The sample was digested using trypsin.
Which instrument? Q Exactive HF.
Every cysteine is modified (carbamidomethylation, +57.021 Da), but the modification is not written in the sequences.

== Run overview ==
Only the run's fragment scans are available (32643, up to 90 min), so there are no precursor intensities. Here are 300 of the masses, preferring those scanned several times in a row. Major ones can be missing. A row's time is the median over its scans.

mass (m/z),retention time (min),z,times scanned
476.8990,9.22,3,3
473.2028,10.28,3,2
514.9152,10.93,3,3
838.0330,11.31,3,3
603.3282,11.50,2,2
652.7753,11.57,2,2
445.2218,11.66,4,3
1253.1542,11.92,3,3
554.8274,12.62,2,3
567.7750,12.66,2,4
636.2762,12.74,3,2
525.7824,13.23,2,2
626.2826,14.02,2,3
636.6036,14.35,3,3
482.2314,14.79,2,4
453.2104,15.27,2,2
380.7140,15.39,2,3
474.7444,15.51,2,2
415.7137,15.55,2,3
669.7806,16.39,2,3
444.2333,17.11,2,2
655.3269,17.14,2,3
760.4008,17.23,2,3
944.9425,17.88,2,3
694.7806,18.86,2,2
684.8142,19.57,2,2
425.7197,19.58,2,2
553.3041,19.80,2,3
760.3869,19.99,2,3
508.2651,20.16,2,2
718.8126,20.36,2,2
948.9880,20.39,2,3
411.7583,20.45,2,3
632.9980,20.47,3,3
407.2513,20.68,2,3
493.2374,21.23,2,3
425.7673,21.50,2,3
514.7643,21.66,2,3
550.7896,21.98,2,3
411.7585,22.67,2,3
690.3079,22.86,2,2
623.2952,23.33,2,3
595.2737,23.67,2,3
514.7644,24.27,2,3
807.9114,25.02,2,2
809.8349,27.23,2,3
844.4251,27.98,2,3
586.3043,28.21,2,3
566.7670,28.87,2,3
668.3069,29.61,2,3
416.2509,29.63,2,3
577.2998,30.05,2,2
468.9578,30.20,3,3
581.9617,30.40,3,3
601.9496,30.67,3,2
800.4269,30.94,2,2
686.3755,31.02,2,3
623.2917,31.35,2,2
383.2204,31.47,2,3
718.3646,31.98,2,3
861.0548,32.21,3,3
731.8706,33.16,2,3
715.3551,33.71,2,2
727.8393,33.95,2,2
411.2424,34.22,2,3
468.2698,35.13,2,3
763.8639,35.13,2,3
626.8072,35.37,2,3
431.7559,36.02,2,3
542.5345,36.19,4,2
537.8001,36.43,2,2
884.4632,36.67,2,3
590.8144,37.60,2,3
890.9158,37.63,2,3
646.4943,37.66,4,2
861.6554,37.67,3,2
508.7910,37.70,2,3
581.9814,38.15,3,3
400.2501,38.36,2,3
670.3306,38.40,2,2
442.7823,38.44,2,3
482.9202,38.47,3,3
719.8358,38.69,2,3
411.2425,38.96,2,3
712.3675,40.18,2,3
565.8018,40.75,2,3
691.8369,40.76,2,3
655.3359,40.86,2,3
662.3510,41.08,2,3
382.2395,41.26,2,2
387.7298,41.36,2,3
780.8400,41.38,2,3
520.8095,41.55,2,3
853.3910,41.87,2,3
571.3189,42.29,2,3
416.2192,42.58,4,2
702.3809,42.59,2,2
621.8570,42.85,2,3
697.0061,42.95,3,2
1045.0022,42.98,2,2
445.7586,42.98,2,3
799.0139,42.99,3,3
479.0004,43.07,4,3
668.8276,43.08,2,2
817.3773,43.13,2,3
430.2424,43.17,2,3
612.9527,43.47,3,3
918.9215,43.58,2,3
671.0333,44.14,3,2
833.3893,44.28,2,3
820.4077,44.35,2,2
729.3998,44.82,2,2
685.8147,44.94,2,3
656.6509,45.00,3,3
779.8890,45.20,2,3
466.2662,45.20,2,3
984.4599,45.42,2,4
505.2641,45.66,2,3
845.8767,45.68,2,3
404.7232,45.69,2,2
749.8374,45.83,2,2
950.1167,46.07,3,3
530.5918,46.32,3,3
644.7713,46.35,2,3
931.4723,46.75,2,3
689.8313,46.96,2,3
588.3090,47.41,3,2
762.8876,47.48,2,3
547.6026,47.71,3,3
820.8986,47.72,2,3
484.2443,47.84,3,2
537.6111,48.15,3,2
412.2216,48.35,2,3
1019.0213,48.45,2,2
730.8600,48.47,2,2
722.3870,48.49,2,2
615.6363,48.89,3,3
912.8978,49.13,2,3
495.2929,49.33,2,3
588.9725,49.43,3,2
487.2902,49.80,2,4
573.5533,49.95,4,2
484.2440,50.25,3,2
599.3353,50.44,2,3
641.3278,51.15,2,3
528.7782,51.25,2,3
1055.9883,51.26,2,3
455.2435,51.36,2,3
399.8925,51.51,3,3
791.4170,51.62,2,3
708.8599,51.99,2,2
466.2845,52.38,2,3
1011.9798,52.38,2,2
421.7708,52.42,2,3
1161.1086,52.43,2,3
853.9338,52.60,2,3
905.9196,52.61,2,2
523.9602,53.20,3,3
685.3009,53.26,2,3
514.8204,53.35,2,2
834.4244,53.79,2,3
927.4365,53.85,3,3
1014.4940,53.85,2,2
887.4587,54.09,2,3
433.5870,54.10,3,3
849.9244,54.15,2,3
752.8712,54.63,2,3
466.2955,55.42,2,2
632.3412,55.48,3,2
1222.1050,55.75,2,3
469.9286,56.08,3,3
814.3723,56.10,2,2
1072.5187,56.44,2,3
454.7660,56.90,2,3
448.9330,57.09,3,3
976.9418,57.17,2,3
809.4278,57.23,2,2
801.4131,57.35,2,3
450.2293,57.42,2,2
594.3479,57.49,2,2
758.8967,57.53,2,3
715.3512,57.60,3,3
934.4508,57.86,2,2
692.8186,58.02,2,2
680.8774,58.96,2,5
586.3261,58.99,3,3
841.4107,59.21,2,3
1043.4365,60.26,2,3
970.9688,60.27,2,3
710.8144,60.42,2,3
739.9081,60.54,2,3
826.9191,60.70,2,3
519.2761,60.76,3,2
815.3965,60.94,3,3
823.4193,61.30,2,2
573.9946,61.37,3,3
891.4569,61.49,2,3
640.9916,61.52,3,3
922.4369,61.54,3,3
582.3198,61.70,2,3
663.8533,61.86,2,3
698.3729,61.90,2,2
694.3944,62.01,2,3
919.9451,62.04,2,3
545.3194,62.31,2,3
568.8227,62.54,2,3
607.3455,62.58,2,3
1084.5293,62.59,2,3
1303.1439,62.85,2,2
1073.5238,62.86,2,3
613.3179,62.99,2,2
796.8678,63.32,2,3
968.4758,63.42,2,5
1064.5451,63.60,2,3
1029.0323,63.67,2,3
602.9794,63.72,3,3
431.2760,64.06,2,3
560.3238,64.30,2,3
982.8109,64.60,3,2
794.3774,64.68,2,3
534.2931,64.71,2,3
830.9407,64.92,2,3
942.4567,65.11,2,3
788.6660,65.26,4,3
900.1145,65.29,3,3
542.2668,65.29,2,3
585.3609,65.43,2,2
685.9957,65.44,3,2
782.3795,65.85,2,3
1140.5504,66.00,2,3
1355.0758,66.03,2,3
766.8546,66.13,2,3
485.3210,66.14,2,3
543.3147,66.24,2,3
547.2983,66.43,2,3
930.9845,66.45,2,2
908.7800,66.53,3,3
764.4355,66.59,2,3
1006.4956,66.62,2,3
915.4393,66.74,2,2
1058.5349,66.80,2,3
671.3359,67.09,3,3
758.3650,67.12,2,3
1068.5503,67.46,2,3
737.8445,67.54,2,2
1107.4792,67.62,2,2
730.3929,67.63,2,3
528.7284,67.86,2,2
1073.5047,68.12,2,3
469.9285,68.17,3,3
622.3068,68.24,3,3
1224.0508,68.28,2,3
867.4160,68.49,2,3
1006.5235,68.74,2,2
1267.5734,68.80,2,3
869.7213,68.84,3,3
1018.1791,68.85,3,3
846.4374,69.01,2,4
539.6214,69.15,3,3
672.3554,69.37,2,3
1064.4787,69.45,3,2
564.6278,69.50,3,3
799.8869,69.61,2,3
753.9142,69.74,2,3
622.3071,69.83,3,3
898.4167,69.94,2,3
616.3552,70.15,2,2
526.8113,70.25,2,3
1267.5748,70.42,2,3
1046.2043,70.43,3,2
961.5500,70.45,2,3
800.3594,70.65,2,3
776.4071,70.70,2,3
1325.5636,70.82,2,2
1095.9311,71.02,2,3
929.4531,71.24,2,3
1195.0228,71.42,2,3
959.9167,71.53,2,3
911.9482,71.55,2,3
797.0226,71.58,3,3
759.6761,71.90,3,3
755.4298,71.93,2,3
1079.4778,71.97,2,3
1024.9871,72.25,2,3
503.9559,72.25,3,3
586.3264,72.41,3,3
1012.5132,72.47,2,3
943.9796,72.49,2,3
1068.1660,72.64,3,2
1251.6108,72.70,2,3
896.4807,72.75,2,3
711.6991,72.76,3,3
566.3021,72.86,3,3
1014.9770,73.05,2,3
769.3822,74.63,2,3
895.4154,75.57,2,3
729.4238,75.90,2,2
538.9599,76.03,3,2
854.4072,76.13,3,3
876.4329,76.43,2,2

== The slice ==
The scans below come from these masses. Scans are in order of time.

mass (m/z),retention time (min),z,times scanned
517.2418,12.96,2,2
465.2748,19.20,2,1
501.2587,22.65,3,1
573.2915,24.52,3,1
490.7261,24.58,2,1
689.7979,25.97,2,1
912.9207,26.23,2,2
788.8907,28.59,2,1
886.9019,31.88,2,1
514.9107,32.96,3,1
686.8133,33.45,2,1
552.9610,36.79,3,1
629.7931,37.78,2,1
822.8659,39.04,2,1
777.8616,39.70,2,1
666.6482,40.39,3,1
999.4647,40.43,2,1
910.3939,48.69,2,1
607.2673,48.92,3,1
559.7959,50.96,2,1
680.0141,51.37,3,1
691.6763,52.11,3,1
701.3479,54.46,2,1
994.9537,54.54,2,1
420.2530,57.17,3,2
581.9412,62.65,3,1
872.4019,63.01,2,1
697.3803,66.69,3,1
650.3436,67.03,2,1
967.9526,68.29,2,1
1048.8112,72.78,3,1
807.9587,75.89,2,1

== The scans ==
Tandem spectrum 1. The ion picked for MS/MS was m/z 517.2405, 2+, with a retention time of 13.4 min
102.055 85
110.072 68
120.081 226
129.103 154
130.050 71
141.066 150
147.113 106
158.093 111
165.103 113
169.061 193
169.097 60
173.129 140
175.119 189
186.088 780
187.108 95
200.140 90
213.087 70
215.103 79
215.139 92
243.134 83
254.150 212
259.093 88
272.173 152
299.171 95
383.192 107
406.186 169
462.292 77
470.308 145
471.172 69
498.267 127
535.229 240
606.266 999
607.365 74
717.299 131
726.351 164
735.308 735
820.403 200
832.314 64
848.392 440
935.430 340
Annotated peaks: {"y1 +R": 175.119, "y3 +CA": 406.186, "y4 +E": 535.229, "y5 +A": 606.266, "y6 +E": 735.308, "y7 +L": 848.392, "b2 +AN": 186.088, "b3 +L": 299.171, "y6-H2O": 717.299, "b2-NH3": 169.061, "a2": 158.093, "int(LE-CO)": 215.139, "int(LE)": 243.134, "imm. E": 102.055}
Candidate sequences: {"ANLEAECAR": 0.99}

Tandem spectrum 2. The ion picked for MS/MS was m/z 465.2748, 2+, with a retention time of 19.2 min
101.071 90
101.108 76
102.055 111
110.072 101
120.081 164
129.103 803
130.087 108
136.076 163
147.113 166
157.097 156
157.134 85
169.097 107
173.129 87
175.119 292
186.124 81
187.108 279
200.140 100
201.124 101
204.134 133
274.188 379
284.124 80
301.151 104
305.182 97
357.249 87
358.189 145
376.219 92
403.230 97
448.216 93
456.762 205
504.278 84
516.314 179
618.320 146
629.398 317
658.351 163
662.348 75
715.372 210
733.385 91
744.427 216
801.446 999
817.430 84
Annotated peaks: {"y1 +R": 175.119, "y2 +V": 274.188, "y3 +E": 403.230, "y4 +I": 516.314, "y5 +L": 629.398, "y6 +D": 744.427, "y7 +G": 801.446, "b2 +KG": 186.124, "b3 +D": 301.151, "b2-NH3": 169.097, "b3-NH3": 284.124, "a1": 101.108, "precursor-NH3 2+": 456.762, "imm. E": 102.055}
Candidate sequences: {"KGDLIEVR": 0.99}

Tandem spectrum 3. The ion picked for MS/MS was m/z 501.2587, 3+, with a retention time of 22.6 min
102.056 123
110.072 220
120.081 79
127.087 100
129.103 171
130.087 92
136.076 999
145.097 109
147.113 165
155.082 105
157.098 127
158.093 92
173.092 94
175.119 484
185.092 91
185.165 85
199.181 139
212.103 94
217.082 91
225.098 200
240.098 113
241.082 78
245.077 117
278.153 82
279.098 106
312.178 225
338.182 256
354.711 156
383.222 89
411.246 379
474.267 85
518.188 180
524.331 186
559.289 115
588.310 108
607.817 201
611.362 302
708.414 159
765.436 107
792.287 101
Annotated peaks: {"y1 +R": 175.119, "y2 +H": 312.178, "y3 +V": 411.246, "y4 +I": 524.331, "y5 +S": 611.362, "y6 +P": 708.414, "y6 2+": 354.711, "y7 +G": 765.436, "y7 2+": 383.222, "y1-NH3": 158.093, "b2-H2O": 240.098, "b2-NH3": 241.082, "int(GP-CO)": 127.087, "int(VG-CO)": 129.103, "int(GP)": 155.082, "int(VG)": 157.098, "int(PS)": 185.092, "int(SE)": 217.082, "imm. E": 102.056, "imm. H": 110.072, "imm. Y": 136.076}
Candidate sequences: {"QEYSEVGPSIVHR via the M+1 peak": 0.90}

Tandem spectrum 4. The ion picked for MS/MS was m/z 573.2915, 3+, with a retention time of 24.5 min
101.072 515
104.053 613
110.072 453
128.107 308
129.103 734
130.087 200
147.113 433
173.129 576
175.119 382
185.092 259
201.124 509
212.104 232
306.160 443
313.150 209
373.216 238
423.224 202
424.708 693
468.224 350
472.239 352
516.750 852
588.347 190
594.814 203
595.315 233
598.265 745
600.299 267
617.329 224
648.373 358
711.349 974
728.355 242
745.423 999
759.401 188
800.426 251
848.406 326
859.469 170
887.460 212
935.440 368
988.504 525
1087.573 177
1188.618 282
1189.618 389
Annotated peaks: {"y1 +K": 147.113, "y3 +FE": 423.224, "y5 +PK": 648.373, "y6 +P": 745.423, "y6 2+": 373.216, "y7 +N": 859.469, "b4": 472.239, "b5 +Q": 600.299, "b6 +Q": 728.355, "y1-H2O": 129.103, "y1-NH3": 130.087, "imm. Q": 101.072, "imm. M": 104.053}
Candidate sequences: {"KDDIQQMNPPKFEK": 0.99}

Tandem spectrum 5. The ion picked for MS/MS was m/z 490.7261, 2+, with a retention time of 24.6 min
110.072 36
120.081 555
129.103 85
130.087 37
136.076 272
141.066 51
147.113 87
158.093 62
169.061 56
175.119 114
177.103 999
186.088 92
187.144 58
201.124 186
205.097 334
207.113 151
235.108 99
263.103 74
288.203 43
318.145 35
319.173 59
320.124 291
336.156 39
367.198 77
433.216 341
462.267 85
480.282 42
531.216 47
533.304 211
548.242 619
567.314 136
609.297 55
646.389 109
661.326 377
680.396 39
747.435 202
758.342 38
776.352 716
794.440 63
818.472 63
Annotated peaks: {"y1 +W": 205.097, "b2 +FD": 263.103, "b3 +G": 320.124, "b4 +L": 433.216, "b5 +D": 548.242, "b6 +L": 661.326, "b7 +D": 776.352, "b7-H2O": 758.342, "a2": 235.108, "imm. F": 120.081}
Candidate sequences: {"FDGLDLDW": 0.90}

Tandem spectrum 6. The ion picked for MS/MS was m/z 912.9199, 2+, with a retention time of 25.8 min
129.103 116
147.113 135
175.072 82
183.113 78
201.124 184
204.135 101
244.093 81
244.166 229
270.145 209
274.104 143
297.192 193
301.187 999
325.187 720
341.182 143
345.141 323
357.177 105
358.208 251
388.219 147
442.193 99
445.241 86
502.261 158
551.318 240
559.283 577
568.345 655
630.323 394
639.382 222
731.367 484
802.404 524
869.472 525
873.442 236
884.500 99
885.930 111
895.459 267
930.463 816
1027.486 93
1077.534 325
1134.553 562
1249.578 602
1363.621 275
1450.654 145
Annotated peaks: {"y1 +K": 147.113, "y2 +G": 204.135, "y3 +P": 301.187, "y4 +S": 388.219, "y5 +G": 445.241, "y6 +G": 502.261, "y7 +G": 559.283, "y8 +A": 630.323, "y9 +T": 731.367, "y10 +A": 802.404, "y11 +A": 873.442, "y12 +G": 930.463, "y13 +F": 1077.534, "y14 +G": 1134.553, "y15 +N(+0.98)": 1249.578, "y16 +N": 1363.621, "y17 +S": 1450.654, "b2 +LS": 201.124, "y1-H2O": 129.103, "b2-H2O": 183.113, "b3-H2O": 270.145, "b4-H2O": 357.177, "int(SS)": 175.072}
Candidate sequences: {"LSSSSNN(+0.98)GFGAATAGGGSPGK": 0.98}

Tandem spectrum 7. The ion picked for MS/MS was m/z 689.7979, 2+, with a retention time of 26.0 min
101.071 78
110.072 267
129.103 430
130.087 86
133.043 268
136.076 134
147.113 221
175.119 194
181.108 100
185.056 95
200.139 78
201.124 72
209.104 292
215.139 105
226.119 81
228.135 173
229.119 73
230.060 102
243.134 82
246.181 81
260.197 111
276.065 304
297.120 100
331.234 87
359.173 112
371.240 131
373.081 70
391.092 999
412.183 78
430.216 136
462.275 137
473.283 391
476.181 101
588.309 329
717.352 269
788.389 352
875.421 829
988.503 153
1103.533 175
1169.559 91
Annotated peaks: {"y1 +R": 175.119, "y4 +GQL": 473.283, "y5 +N(+0.98)": 588.309, "y6 +E": 717.352, "y7 +A": 788.389, "y8 +S": 875.421, "y9 +L": 988.503, "y10 +D": 1103.533, "b2 +CD": 276.065, "b3 +D": 391.092, "b3-H2O": 373.081, "a1": 133.043, "int(LS)": 201.124, "int(DL)": 229.119, "imm. Q": 101.071}
Candidate sequences: {"CDDLSAEN(+0.98)GQLR": 0.99}

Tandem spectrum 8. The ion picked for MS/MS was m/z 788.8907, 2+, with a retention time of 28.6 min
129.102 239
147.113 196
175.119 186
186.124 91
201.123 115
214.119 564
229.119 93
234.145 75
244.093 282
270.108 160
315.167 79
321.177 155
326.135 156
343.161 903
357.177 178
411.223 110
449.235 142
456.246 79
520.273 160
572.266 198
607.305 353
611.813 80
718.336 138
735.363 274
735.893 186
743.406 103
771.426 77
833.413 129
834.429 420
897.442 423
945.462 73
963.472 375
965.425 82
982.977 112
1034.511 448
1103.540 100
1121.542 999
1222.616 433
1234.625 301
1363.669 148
Annotated peaks: {"y1 +K": 147.113, "y2 +S": 234.145, "y3 +S": 321.177, "y4 +Q": 449.235, "y5 +A": 520.273, "y6 +S": 607.305, "y7 +Q": 735.363, "y8 +V": 834.429, "y9 +E": 963.472, "y10 +A": 1034.511, "y11 +S": 1121.542, "y12 +L": 1234.625, "y13 +E": 1363.669, "b2 +VN": 214.119, "b3 +E": 343.161, "b4 +L": 456.246, "y1-H2O": 129.102, "y7-NH3": 718.336, "y9-H2O": 945.462, "y11-H2O": 1103.540, "b3-NH3": 326.135, "a2": 186.124, "a3": 315.167, "int(LS)": 201.123, "int(EV)": 229.119, "int(NE)": 244.093, "int(NEL)": 357.177}
Candidate sequences: {"VNELSAEVQSAQSSK": 0.99}

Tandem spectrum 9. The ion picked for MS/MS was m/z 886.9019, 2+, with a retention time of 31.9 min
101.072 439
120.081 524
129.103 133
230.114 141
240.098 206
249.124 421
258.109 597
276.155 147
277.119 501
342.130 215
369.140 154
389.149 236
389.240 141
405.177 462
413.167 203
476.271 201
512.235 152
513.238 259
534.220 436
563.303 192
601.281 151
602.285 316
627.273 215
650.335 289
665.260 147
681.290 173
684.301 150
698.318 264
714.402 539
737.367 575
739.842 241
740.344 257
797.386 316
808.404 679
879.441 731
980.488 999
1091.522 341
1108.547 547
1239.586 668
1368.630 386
Annotated peaks: {"y2 +EK": 276.155, "y3 +L": 389.240, "y4 +S": 476.271, "y5 +S": 563.303, "y6 +S": 650.335, "y7 +S": 737.367, "y8 +A": 808.404, "y9 +A": 879.441, "y10 +T": 980.488, "y11 +Q": 1108.547, "y12 +M": 1239.586, "y13 +E": 1368.630, "b2 +FE": 277.119, "b3 +Q": 405.177, "b4 +E": 534.220, "b5 +M": 665.260, "y1-H2O": 129.103, "y11-NH3": 1091.522, "y14-H2O 2+": 739.842, "a2": 249.124, "int(QT)": 230.114, "int(EQ-H2O)": 240.098, "int(EQ)": 258.109, "int(QEM)": 389.149, "imm. Q": 101.072, "imm. F": 120.081, "y14-H2O 2+ M+1": 740.344}
Candidate sequences: {"FEQEMQTAASSSSLEK": 0.99}

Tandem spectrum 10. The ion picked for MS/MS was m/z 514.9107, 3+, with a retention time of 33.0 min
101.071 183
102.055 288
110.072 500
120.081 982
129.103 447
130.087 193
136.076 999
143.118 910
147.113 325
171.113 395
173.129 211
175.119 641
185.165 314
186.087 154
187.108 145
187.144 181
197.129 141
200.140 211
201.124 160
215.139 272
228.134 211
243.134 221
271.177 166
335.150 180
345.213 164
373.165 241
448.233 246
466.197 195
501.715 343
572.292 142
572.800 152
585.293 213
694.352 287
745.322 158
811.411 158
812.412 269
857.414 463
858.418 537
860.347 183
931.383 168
Annotated peaks: {"y1 +R": 175.119, "y2 +C": 335.150, "y3 +L": 448.233, "y4 +H": 585.293, "y5 +C": 745.322, "y5 2+": 373.165, "y6 +D": 860.347, "y7 +A": 931.383, "y7 2+": 466.197, "y8 2+ +A": 501.715, "b2 +QG": 186.087, "a1": 101.071, "a3": 271.177, "imm. E": 102.055, "imm. H": 110.072}
Candidate sequences: {"QGLELAADCHLCR": 0.99}

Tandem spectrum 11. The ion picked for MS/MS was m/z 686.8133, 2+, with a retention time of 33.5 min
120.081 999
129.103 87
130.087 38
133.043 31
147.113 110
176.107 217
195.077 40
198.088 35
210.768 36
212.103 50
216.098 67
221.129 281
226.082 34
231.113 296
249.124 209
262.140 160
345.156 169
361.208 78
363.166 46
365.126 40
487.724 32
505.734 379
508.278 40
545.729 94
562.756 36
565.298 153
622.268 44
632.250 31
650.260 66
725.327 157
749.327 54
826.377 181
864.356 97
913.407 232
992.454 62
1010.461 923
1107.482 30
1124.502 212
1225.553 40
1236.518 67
Annotated peaks: {"y1 +K": 147.113, "y2 +D": 262.140, "y3 +V": 361.208, "y4 +F": 508.278, "y5 +G": 565.298, "y6 +C": 725.327, "y7 +T": 826.377, "y8 +S": 913.407, "y9 +P": 1010.461, "y9 2+": 505.734, "y10 +N": 1124.502, "y10 2+": 562.756, "y11 +T": 1225.553, "b2 +FT": 249.124, "b3 +N": 363.166, "y1-H2O": 129.103, "y1-NH3": 130.087, "y9-H2O": 992.454, "y10-NH3": 1107.482, "b2-H2O": 231.113, "b3-H2O": 345.156, "a2": 221.129, "int(TN-H2O)": 198.088, "int(NP)": 212.103, "int(TN)": 216.098, "int(CGF)": 365.126, "int(PSTCGF)": 650.260, "imm. F": 120.081, "imm. C(cam)": 133.043}
Candidate sequences: {"FTNPSTCGFVDK": 0.99}

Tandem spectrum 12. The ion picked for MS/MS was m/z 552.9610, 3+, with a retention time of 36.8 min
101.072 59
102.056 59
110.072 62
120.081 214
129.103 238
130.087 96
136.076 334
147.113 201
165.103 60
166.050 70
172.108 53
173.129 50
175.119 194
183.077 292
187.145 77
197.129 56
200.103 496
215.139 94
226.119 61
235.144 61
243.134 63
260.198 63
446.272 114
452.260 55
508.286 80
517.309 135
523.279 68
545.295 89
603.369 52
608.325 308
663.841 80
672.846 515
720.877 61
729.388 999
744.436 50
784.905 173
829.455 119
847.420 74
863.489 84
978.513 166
Annotated peaks: {"y1 +R": 175.119, "y4 +SAL": 446.272, "y5 +A": 517.309, "y7 +NL": 744.436, "y9 2+ +RD": 508.286, "y11 2+ +AE": 608.325, "y12 2+ +E": 672.846, "y13 2+ +L": 729.388, "b2 +AQ": 200.103, "y12-H2O 2+": 663.841, "y13-NH3 2+": 720.877, "y14-NH3 2+": 784.905, "b2-NH3": 183.077, "a2": 172.108, "int(LE-CO)": 215.139, "int(LE)": 243.134, "imm. Q": 101.072, "imm. E": 102.056}
Candidate sequences: {"AQLEAERDNLASALR": 0.99}

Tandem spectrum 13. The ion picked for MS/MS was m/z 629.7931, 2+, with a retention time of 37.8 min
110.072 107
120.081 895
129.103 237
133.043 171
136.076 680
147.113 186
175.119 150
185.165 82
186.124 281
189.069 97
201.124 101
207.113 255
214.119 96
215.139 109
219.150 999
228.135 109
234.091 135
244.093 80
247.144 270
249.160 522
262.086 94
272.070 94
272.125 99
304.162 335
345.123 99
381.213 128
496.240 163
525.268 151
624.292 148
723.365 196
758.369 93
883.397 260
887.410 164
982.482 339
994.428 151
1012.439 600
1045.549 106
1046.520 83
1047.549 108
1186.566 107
Annotated peaks: {"y1 +K": 147.113, "y3 +SF": 381.213, "y4 +D": 496.240, "y5 +Q": 624.292, "y6 +V": 723.365, "y7 +C": 883.397, "y8 +E": 1012.439, "b2 +FV": 247.144, "y1-H2O": 129.103, "y8-H2O": 994.428, "a2": 219.150, "int(VQ)": 228.135, "int(QD)": 244.093, "imm. F": 120.081, "imm. C(cam)": 133.043}
Candidate sequences: {"FVECVQDSFK": 0.99}

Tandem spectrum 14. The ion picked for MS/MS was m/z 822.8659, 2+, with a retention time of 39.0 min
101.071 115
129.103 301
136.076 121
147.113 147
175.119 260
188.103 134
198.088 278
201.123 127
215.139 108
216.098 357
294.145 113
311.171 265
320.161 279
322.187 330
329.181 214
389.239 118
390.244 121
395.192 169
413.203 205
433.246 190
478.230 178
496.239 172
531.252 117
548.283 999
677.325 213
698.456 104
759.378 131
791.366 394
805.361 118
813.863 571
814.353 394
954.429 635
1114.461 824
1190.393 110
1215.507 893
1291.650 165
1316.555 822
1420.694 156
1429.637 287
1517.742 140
Annotated peaks: {"y1 +R": 175.119, "y2 +F": 322.187, "y4 +PE": 548.283, "y5 +E": 677.325, "y6 +N": 791.366, "y7 +Y": 954.429, "y8 +C": 1114.461, "y9 +T": 1215.507, "y10 +T": 1316.555, "y11 +L": 1429.637, "b2 +QS": 216.098, "b3 +L": 329.181, "y4-NH3": 531.252, "b2-H2O": 198.088, "b3-H2O": 311.171, "b4-NH3": 413.203, "a1": 101.071, "a2": 188.103, "precursor-H2O 2+": 813.863, "precursor-NH3 2+": 814.353, "int(SL)": 201.123, "int(LT)": 215.139, "imm. Y": 136.076}
Candidate sequences: {"QSLTTCYNEPEFR": 0.99}

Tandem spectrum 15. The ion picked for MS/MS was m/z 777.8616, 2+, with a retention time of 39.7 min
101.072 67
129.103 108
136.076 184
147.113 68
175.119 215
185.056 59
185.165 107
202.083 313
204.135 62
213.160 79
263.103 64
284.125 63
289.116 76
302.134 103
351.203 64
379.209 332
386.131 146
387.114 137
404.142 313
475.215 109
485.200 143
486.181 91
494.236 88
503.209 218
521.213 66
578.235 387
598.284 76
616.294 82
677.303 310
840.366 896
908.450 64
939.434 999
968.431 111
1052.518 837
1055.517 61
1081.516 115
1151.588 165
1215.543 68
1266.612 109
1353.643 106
Annotated peaks: {"y1 +R": 175.119, "y4 +CGE": 521.213, "y5 +G": 578.235, "y6 +V": 677.303, "y7 +Y": 840.366, "y8 +V": 939.434, "y9 +I": 1052.518, "y10 +V": 1151.588, "y11 +D": 1266.612, "y12 +S": 1353.643, "b2 +SN": 202.083, "b3 +S": 289.116, "b4 +D": 404.142, "b5 +V": 503.209, "b6 +I": 616.294, "b2-NH3": 185.056, "b4-H2O": 386.131, "b4-NH3": 387.114, "b5-H2O": 485.200, "b5-NH3": 486.181, "b6-H2O": 598.284, "a5": 475.215, "int(VI-CO)": 185.165, "int(VI)": 213.160, "int(SDV-H2O)": 284.125, "int(SDV)": 302.134, "imm. Y": 136.076}
Candidate sequences: {"SNSDVIVYVGCGER": 0.99}

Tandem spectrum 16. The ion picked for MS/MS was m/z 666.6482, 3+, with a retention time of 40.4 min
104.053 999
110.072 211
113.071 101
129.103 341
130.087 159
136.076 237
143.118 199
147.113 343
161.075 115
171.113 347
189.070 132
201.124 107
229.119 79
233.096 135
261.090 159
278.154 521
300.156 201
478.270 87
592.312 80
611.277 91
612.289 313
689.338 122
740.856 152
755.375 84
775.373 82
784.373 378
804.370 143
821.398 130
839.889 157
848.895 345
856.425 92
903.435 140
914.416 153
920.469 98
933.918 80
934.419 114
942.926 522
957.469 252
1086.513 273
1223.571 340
Annotated peaks: {"y1 +K": 147.113, "y2 +M": 278.154, "y4 +SI": 478.270, "y5 +N": 592.312, "y6 +Y": 755.375, "y7 +T": 856.425, "y8 +T": 957.469, "y9 +E": 1086.513, "y10 +H": 1223.571, "y10 2+": 612.289, "y13 2+ +SGL": 740.856, "y14 2+ +S": 784.373, "y15 2+ +E": 848.895, "y16 2+ +M": 914.416, "y17 2+ +G": 942.926, "b2 +LG": 171.113, "y1-H2O": 129.103, "y1-NH3": 130.087, "y15-H2O 2+": 839.889, "y17-H2O 2+": 933.918, "y17-NH3 2+": 934.419, "a2": 143.118, "int(GM-CO)": 161.075, "int(GM)": 189.070, "int(SI)": 201.124, "int(ME-CO)": 233.096, "int(ME)": 261.090, "imm. M": 104.053, "imm. H": 110.072, "imm. Y": 136.076}
Candidate sequences: {"LGMESSGLHETTYNSIMK": 0.99}

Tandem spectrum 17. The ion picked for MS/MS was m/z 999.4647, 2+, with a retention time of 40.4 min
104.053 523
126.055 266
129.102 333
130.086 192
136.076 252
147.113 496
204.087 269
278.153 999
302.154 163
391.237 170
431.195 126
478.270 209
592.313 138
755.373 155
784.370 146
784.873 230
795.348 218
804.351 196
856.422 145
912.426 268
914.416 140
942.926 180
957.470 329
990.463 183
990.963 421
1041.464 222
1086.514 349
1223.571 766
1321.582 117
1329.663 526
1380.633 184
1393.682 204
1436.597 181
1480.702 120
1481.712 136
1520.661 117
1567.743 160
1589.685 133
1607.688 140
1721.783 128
The same neutral mass as scan 16, at another charge and at about the same time. Shared peaks include scan 16's y6, y7, y8, y9, y10, y14 2+, y16 2+ and y17 2+.
Annotated peaks: {"y1 +K": 147.113, "y2 +M": 278.153, "y3 +I": 391.237, "y4 +S": 478.270, "y5 +N": 592.313, "y6 +Y": 755.373, "y7 +T": 856.422, "y8 +T": 957.470, "y9 +E": 1086.514, "y10 +H": 1223.571, "y12 +GL": 1393.682, "y13 +S": 1480.702, "y14 +S": 1567.743, "y14 2+": 784.370, "y16 2+ +ME": 914.416, "y17 2+ +G": 942.926, "b3 +LGM": 302.154, "b4 +E": 431.195, "b9": 912.426, "b10 +E": 1041.464, "b14": 1520.661, "b15 +S": 1607.688, "b15 2+": 804.351, "y1-H2O": 129.102, "y1-NH3": 130.086, "b15-H2O": 1589.685, "b15-H2O 2+": 795.348, "precursor-H2O 2+": 990.463, "precursor-NH3 2+": 990.963, "imm. M": 104.053, "imm. Y": 136.076, "y14 2+ M+1": 784.873, "y13 M+1": 1481.712}
Candidate sequences: {"LGMESSGLHETTYNSIMK": 0.99}

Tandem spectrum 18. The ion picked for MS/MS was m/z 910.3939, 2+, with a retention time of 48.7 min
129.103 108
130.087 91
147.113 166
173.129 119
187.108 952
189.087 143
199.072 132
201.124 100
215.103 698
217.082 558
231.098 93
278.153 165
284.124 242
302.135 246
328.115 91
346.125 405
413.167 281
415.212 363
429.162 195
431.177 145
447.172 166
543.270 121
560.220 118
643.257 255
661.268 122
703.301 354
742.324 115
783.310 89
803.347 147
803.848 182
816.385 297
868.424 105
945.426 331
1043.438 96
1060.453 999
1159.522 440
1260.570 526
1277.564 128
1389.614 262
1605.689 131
Annotated peaks: {"y1 +K": 147.113, "y2 +M": 278.153, "y3 +H": 415.212, "y4 +Q": 543.270, "y5 +C": 703.301, "y6 +L": 816.385, "y7 +E": 945.426, "y8 +D": 1060.453, "y9 +V": 1159.522, "y10 +T": 1260.570, "y11 +E": 1389.614, "y13 +SE": 1605.689, "y13 2+": 803.347, "b2 +DV": 215.103, "b3 +S": 302.135, "b4 +E": 431.177, "b5 +E": 560.220, "b6 +T": 661.268, "y1-H2O": 129.103, "y1-NH3": 130.087, "y8-NH3": 1043.438, "b3-H2O": 284.124, "b4-H2O": 413.167, "b6-H2O": 643.257, "b7-H2O": 742.324, "a2": 187.108, "int(TV-CO)": 173.129, "int(SE-CO)": 189.087, "int(SE-H2O)": 199.072, "int(TV)": 201.124, "int(SE)": 217.082, "int(ET)": 231.098, "int(SEE-H2O)": 328.115, "int(SEE)": 346.125, "int(SEET)": 447.172, "y13 2+ M+1": 803.848}
Candidate sequences: {"DVSEETVDELCQHMK": 0.99}

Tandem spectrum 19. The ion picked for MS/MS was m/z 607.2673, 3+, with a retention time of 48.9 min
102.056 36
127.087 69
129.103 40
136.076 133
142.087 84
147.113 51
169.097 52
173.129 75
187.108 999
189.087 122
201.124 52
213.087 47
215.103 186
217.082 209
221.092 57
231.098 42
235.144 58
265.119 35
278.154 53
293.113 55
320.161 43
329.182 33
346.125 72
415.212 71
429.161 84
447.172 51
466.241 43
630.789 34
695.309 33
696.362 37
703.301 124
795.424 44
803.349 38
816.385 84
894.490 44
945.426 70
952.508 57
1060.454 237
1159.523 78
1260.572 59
The same neutral mass as scan 18, at another charge and at about the same time. Shared peaks include that scan's y3, y5, y6, y7, y8, y9, y10 and y13 2+.
Annotated peaks: {"y1 +K": 147.113, "y2 +M": 278.154, "y3 +H": 415.212, "y5 +CQ": 703.301, "y6 +L": 816.385, "y7 +E": 945.426, "y8 +D": 1060.454, "y9 +V": 1159.523, "y10 +T": 1260.572, "y10 2+": 630.789, "y11 2+ +E": 695.309, "y13 2+ +SE": 803.349, "b2 +DV": 215.103, "y1-H2O": 129.103, "a2": 187.108, "int(TV-CO)": 173.129, "int(SE-CO)": 189.087, "int(TV)": 201.124, "int(ET-H2O)": 213.087, "int(SE)": 217.082, "int(ET)": 231.098, "int(SEE)": 346.125, "int(SEET)": 447.172, "imm. E": 102.056}
Candidate sequences: {"DVSEETVDELCQHMK": 0.99}

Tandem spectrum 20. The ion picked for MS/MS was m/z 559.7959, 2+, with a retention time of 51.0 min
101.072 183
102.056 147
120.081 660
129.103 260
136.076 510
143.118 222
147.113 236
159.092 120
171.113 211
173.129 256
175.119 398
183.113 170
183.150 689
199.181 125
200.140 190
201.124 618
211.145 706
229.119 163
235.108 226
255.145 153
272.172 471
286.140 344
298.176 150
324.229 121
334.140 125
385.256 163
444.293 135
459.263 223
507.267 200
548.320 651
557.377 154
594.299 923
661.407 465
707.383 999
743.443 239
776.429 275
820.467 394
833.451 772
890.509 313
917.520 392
Annotated peaks: {"y1 +R": 175.119, "y2 +P": 272.172, "y3 +I": 385.256, "y4 +Y": 548.320, "y5 +I": 661.407, "y6 +D": 776.429, "y7 +G": 833.451, "b3 +GDI": 286.140, "y2-NH3": 255.145, "imm. Y": 136.076}
Candidate sequences: {"GDIGDIYIPR": 0.99}

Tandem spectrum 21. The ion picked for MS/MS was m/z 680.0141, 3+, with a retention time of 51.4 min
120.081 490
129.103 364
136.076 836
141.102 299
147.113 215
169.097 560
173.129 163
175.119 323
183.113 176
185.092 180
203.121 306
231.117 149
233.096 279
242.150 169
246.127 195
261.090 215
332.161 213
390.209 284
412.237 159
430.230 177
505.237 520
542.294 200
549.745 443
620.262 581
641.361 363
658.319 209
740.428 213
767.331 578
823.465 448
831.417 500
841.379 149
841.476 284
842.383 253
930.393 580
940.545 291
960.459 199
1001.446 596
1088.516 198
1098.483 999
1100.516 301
Annotated peaks: {"y1 +R": 175.119, "y3 +SQ": 390.209, "y4 +D": 505.237, "y5 +N(+0.98)": 620.262, "y6 +F": 767.331, "y7 +Y": 930.393, "y9 +PA": 1098.483, "y9 2+": 549.745, "b7": 740.428, "b8 +T": 841.476, "b9 +V": 940.545, "b8-H2O": 823.465, "int(PA-CO)": 141.102, "int(PA)": 169.097, "int(PAY)": 332.161, "imm. F": 120.081, "imm. Y": 136.076}
Candidate sequences: {"LVNNSVITVPAYFN(+0.98)DSQR": 0.98}

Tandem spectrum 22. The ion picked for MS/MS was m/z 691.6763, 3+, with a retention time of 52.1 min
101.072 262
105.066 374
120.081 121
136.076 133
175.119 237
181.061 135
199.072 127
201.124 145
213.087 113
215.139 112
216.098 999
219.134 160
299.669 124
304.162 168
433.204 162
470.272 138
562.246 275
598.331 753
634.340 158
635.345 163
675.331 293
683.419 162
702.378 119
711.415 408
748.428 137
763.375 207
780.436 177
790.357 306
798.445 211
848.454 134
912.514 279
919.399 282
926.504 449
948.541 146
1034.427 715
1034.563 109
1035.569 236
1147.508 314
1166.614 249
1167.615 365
Annotated peaks: {"y1 +R": 175.119, "y2 +E": 304.162, "b5": 598.331, "b6 +I": 711.415, "a2": 201.124, "imm. Q": 101.072}
Candidate sequences: {"DLQQIIEELEEELDAER via the M+1 peak": 0.25, "RQVMEQQQQRQESLER": 0.10, "none of these": 0.65}

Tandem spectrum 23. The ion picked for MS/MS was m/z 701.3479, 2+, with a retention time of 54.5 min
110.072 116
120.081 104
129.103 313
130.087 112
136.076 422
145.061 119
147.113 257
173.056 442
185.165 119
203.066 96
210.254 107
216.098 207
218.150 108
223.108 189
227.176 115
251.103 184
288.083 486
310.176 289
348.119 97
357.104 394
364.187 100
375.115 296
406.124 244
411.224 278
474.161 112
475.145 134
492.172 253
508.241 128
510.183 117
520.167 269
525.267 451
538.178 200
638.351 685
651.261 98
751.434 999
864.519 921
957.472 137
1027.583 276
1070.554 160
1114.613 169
Annotated peaks: {"y1 +K": 147.113, "y2 +Y": 310.176, "y3 +T": 411.224, "y4 +N": 525.267, "y5 +L": 638.351, "y6 +I": 751.434, "y7 +I": 864.519, "y8 +Y": 1027.583, "y9 +S": 1114.613, "b2 +DG": 173.056, "b3 +D": 288.083, "b4 +S": 375.115, "b5 +Y": 538.178, "b6 +I": 651.261, "y1-H2O": 129.103, "y1-NH3": 130.087, "y4-NH3": 508.241, "b4-H2O": 357.104, "b5-H2O": 520.167, "a2": 145.061, "a5": 510.183, "int(DS)": 203.066, "int(NT)": 216.098, "int(SY-CO)": 223.108, "int(II)": 227.176, "int(SY)": 251.103, "int(SYI)": 364.187, "imm. Y": 136.076}
Candidate sequences: {"DGDSYIILNTYK": 0.99}

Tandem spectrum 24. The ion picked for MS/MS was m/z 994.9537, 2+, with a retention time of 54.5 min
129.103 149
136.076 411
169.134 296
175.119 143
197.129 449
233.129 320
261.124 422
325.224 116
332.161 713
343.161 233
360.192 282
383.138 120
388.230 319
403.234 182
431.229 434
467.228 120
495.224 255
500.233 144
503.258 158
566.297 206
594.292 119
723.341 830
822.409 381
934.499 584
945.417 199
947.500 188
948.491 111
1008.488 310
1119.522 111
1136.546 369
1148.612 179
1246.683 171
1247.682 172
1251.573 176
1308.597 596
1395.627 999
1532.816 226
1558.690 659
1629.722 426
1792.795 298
Annotated peaks: {"y1 +R": 175.119, "y3 +NV": 388.230, "y4 +D": 503.258, "y6 +GY": 723.341, "y7 +V": 822.409, "y8 +W": 1008.488, "y9 +Q": 1136.546, "y10 +D": 1251.573, "y11 +G": 1308.597, "y12 +S": 1395.627, "y13 +Y": 1558.690, "y14 +A": 1629.722, "y15 +Y": 1792.795, "y16 2+ +P": 945.417, "b2 +VP": 197.129, "b3 +Y": 360.192, "b4 +A": 431.229, "b5 +Y": 594.292, "y9-NH3": 1119.522, "a2": 169.134, "a4": 403.234, "a5": 566.297, "int(PY-CO)": 233.129, "int(PY)": 261.124, "int(PYA)": 332.161, "int(PYAY)": 495.224, "imm. Y": 136.076}
Candidate sequences: {"VPYAYSGDQWVGYDNVR": 0.90}

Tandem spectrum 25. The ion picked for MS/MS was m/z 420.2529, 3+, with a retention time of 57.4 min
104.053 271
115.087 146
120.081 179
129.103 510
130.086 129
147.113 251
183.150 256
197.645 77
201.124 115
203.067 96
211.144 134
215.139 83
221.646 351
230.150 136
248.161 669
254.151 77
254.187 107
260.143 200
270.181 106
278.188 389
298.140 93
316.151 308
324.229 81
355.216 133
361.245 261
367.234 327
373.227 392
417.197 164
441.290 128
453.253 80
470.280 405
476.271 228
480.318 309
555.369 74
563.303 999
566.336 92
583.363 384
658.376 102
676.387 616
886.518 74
Annotated peaks: {"y1 +K": 147.113, "y2 +T": 248.161, "y3 +I": 361.245, "y4 +D": 476.271, "y5 +S": 563.303, "y6 +L": 676.387, "y8 +PL": 886.518, "b2 +MK": 260.143, "b3 +I": 373.227, "b4 +P": 470.280, "b5 +L": 583.363, "y1-H2O": 129.103, "y1-NH3": 130.086, "y2-H2O": 230.150, "y6-H2O": 658.376, "b3-H2O": 355.216, "b4-NH3": 453.253, "b5-NH3": 566.336, "a5": 555.369, "int(IP-CO)": 183.150, "int(LS)": 201.124, "int(SD)": 203.067, "int(IP)": 211.144, "int(IT)": 215.139, "int(LSD-H2O)": 298.140, "int(LSD)": 316.151, "int(IPL)": 324.229, "int(SDIT)": 417.197, "imm. M": 104.053}
Candidate sequences: {"MKIPLLSDITK": 0.99}

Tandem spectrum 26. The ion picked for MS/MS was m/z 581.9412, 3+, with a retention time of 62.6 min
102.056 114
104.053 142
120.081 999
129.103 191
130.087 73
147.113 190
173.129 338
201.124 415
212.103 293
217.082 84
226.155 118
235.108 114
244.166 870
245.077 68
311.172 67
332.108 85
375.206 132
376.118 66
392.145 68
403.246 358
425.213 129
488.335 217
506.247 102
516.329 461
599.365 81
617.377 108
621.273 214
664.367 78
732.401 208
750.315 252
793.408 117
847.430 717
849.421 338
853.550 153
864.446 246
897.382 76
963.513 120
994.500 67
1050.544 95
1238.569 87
Annotated peaks: {"y1 +K": 147.113, "y2 +P": 244.166, "y3 +M": 375.206, "y4 +M": 506.247, "y5 +D": 621.273, "y6 +E": 750.315, "y7 +F": 897.382, "b3 +RVF": 403.246, "b4 +I": 516.329, "b5 +T": 617.377, "b6 +D": 732.401, "b7 +N(+0.98)": 847.430, "b8 +F": 994.500, "b10 +ED": 1238.569, "y1-H2O": 129.103, "y1-NH3": 130.087, "y2-H2O": 226.155, "b5-H2O": 599.365, "a4": 488.335, "int(TD)": 217.082, "int(ED)": 245.077, "int(TDN(+0.98))": 332.108, "int(EDM)": 376.118, "int(N(+0.98)FE)": 392.145, "imm. E": 102.056, "imm. M": 104.053, "imm. F": 120.081}
Candidate sequences: {"RVFITDN(+0.98)FEDMMPK": 0.99}

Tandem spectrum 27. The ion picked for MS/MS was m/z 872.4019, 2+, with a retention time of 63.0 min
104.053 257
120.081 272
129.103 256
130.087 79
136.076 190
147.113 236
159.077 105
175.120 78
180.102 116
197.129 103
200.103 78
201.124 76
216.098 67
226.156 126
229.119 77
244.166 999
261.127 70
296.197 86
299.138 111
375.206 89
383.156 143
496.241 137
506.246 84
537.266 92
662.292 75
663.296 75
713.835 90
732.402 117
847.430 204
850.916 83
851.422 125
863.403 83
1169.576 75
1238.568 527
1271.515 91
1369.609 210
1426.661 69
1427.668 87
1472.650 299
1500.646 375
The same neutral mass as scan 26, at another charge and at about the same time. The peaks in common include that scan's b6, b7, b10, y1, y2, y3 and y4.
Annotated peaks: {"y1 +K": 147.113, "y2 +P": 244.166, "y3 +M": 375.206, "y4 +M": 506.246, "b6": 732.402, "b7 +N(+0.98)": 847.430, "b10 +FED": 1238.568, "b11 +M": 1369.609, "b12 +M": 1500.646, "y1-H2O": 129.103, "y1-NH3": 130.087, "y2-H2O": 226.156, "a12": 1472.650, "precursor-H2O 2+": 863.403, "imm. M": 104.053, "imm. F": 120.081}
Candidate sequences: {"RVFITDN(+0.98)FEDMMPK": 0.90}

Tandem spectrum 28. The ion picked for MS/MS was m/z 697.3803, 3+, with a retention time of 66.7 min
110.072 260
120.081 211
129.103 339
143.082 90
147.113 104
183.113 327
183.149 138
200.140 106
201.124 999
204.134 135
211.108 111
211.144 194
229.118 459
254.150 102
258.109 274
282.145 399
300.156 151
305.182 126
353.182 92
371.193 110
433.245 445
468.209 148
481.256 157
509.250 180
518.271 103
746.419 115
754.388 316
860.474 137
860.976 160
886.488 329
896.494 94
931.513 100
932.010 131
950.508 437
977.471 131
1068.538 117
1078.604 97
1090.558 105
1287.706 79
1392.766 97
Annotated peaks: {"y1 +K": 147.113, "y2 +G": 204.134, "y11": 1078.604, "y1-H2O": 129.103, "y13-H2O": 1287.706, "imm. F": 120.081}
Candidate sequences: {"AVN(+0.98)QDKKNILFSGTNIAAGK": 0.25, "AVNQDKKN(+0.98)ILFSGTNIAAGK": 0.20, "AVNQ(+0.98)DKKNILFSGTNIAAGK": 0.05, "none of these": 0.50}

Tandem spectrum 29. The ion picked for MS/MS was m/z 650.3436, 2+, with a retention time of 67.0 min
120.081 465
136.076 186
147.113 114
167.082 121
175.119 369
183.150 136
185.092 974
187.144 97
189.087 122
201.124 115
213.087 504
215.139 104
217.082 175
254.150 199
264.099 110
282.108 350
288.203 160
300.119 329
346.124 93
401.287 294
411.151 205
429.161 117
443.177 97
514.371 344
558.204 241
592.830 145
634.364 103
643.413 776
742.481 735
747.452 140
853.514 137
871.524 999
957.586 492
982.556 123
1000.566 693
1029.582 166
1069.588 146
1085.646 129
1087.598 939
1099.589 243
Annotated peaks: {"y1 +R": 175.119, "y2 +L": 288.203, "y3 +L": 401.287, "y4 +I": 514.371, "y5 +E": 643.413, "y6 +V": 742.481, "y7 +E": 871.524, "y8 +E": 1000.566, "y9 +S": 1087.598, "y10 2+ +P": 592.830, "b2 +DP": 213.087, "b3 +S": 300.119, "b4 +E": 429.161, "b5 +E": 558.204, "y7-H2O": 853.514, "y8-H2O": 982.556, "y9-H2O": 1069.588, "b3-H2O": 282.108, "b4-H2O": 411.151, "a2": 185.092, "int(SE-CO)": 189.087, "int(SE)": 217.082, "int(SEE)": 346.124, "int(PSEE)": 443.177}
Candidate sequences: {"DPSEEVEILLR": 0.99}

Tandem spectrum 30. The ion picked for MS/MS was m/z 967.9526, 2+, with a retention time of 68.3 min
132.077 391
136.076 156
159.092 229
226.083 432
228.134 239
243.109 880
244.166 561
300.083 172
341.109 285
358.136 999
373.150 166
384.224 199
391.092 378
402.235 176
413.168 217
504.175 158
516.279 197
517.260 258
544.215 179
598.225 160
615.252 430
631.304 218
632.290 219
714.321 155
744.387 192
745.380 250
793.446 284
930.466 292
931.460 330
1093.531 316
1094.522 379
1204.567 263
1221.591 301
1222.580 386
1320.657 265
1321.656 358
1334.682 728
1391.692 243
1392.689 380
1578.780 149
Annotated peaks: {"y2 +PK": 244.166, "y4 +GT": 402.235, "y5 +N": 516.279, "y6 +D": 631.304, "y7 +I": 744.387, "y8 +W": 930.466, "y9 +Y": 1093.531, "y10 +Q": 1221.591, "y11 +V": 1320.657, "y12 +A": 1391.692, "b2 +NQ": 243.109, "b3 +D": 358.136, "b4 +W": 544.215, "b5 +A": 615.252, "b6 +V": 714.321, "y4-H2O": 384.224, "y10-NH3": 1204.567, "b2-NH3": 226.083, "b3-NH3": 341.109, "b5-NH3": 598.225, "int(VQ)": 228.134, "int(DWA)": 373.150, "imm. Y": 136.076, "imm. W": 159.092, "y11 M+1": 1321.656, "y12 M+1": 1392.689}
Candidate sequences: {"NQDWAVQYWIDNGTPK": 0.99}

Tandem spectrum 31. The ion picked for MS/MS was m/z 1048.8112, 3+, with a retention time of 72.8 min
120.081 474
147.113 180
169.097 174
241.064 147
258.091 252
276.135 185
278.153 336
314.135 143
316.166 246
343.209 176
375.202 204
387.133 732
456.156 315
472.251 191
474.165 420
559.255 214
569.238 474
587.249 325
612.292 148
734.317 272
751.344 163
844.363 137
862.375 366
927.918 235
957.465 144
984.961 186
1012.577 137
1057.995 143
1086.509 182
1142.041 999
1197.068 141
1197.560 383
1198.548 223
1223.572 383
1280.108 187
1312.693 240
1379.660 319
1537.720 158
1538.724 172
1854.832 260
Annotated peaks: {"y1 +K": 147.113, "y2 +M": 278.153, "y8": 957.465, "y9 +E": 1086.509, "y10 +H": 1223.572, "y10 2+": 612.292, "b2 +CP": 258.091, "b3 +E": 387.133, "int(Q(+0.98)PS)": 314.135, "imm. F": 120.081}
Candidate sequences: {"CPEAMLQ(+0.98)PSFLGMESAGLHETTYNSIMK via the M+1 peak": 0.60, "CPEAMLQPSFLGMESAGLHETTYNSIMK via the M+2 peak": 0.30}

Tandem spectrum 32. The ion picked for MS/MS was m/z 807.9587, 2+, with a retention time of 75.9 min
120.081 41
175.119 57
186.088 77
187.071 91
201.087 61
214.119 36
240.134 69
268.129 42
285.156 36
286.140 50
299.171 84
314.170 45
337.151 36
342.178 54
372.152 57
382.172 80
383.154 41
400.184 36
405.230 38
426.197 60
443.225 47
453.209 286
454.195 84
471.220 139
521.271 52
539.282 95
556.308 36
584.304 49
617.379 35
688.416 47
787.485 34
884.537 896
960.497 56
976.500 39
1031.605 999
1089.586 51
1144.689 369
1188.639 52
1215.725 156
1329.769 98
Annotated peaks: {"y1 +R": 175.119, "y3 +MV": 405.230, "y5 +LV": 617.379, "y6 +A": 688.416, "y7 +V": 787.485, "y8 +P": 884.537, "y9 +F": 1031.605, "y10 +I": 1144.689, "y11 +A": 1215.725, "y12 +N": 1329.769, "b2 +EG": 187.071, "b3 +V": 286.140, "b4 +N": 400.184, "b5 +A": 471.220, "b6 +I": 584.304, "b3-H2O": 268.129, "b4-H2O": 382.172, "b4-NH3": 383.154, "b5-H2O": 453.209, "b5-NH3": 454.195, "a5": 443.225, "a6": 556.308, "int(NA)": 186.088, "int(VN)": 214.119, "int(VNA)": 285.156, "int(NAI)": 299.171, "int(GVNA)": 342.178, "imm. F": 120.081}
Candidate sequences: {"EGVNAIFPVALVMVR": 0.99}

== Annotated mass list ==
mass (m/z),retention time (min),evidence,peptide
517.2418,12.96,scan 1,ANLEAECAR
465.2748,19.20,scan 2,KGDLIEVR
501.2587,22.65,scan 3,QEYSEVGPSIVHR via the M+1 peak
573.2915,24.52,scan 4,KDDIQQMNPPKFEK
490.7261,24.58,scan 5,FDGLDLDW
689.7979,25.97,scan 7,CDDLSAEN(+0.98)GQLR
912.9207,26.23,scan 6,LSSSSNN(+0.98)GFGAATAGGGSPGK
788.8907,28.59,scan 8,VNELSAEVQSAQSSK
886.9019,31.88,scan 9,FEQEMQTAASSSSLEK
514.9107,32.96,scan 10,QGLELAADCHLCR
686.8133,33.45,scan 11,FTNPSTCGFVDK
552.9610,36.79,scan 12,AQLEAERDNLASALR
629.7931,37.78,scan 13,FVECVQDSFK
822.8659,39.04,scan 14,QSLTTCYNEPEFR
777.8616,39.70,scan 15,SNSDVIVYVGCGER
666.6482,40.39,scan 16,LGMESSGLHETTYNSIMK
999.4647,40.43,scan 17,LGMESSGLHETTYNSIMK
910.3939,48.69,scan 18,DVSEETVDELCQHMK
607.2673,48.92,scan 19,DVSEETVDELCQHMK
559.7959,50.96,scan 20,GDIGDIYIPR
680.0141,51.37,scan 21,LVNNSVITVPAYFN(+0.98)DSQR
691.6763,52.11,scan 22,DLQQIIEELEEELDAER via the M+1 peak (only a guess)
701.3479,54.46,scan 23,DGDSYIILNTYK
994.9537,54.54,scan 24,VPYAYSGDQWVGYDNVR
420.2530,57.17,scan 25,MKIPLLSDITK
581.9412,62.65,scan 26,RVFITDN(+0.98)FEDMMPK
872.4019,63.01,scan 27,RVFITDN(+0.98)FEDMMPK
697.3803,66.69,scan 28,AVN(+0.98)QDKKNILFSGTNIAAGK (only a guess)
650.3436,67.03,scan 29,DPSEEVEILLR
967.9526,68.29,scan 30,NQDWAVQYWIDNGTPK
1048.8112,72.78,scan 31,CPEAMLQ(+0.98)PSFLGMESAGLHETTYNSIMK via the M+1 peak (uncertain)
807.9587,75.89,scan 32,EGVNAIFPVALVMVR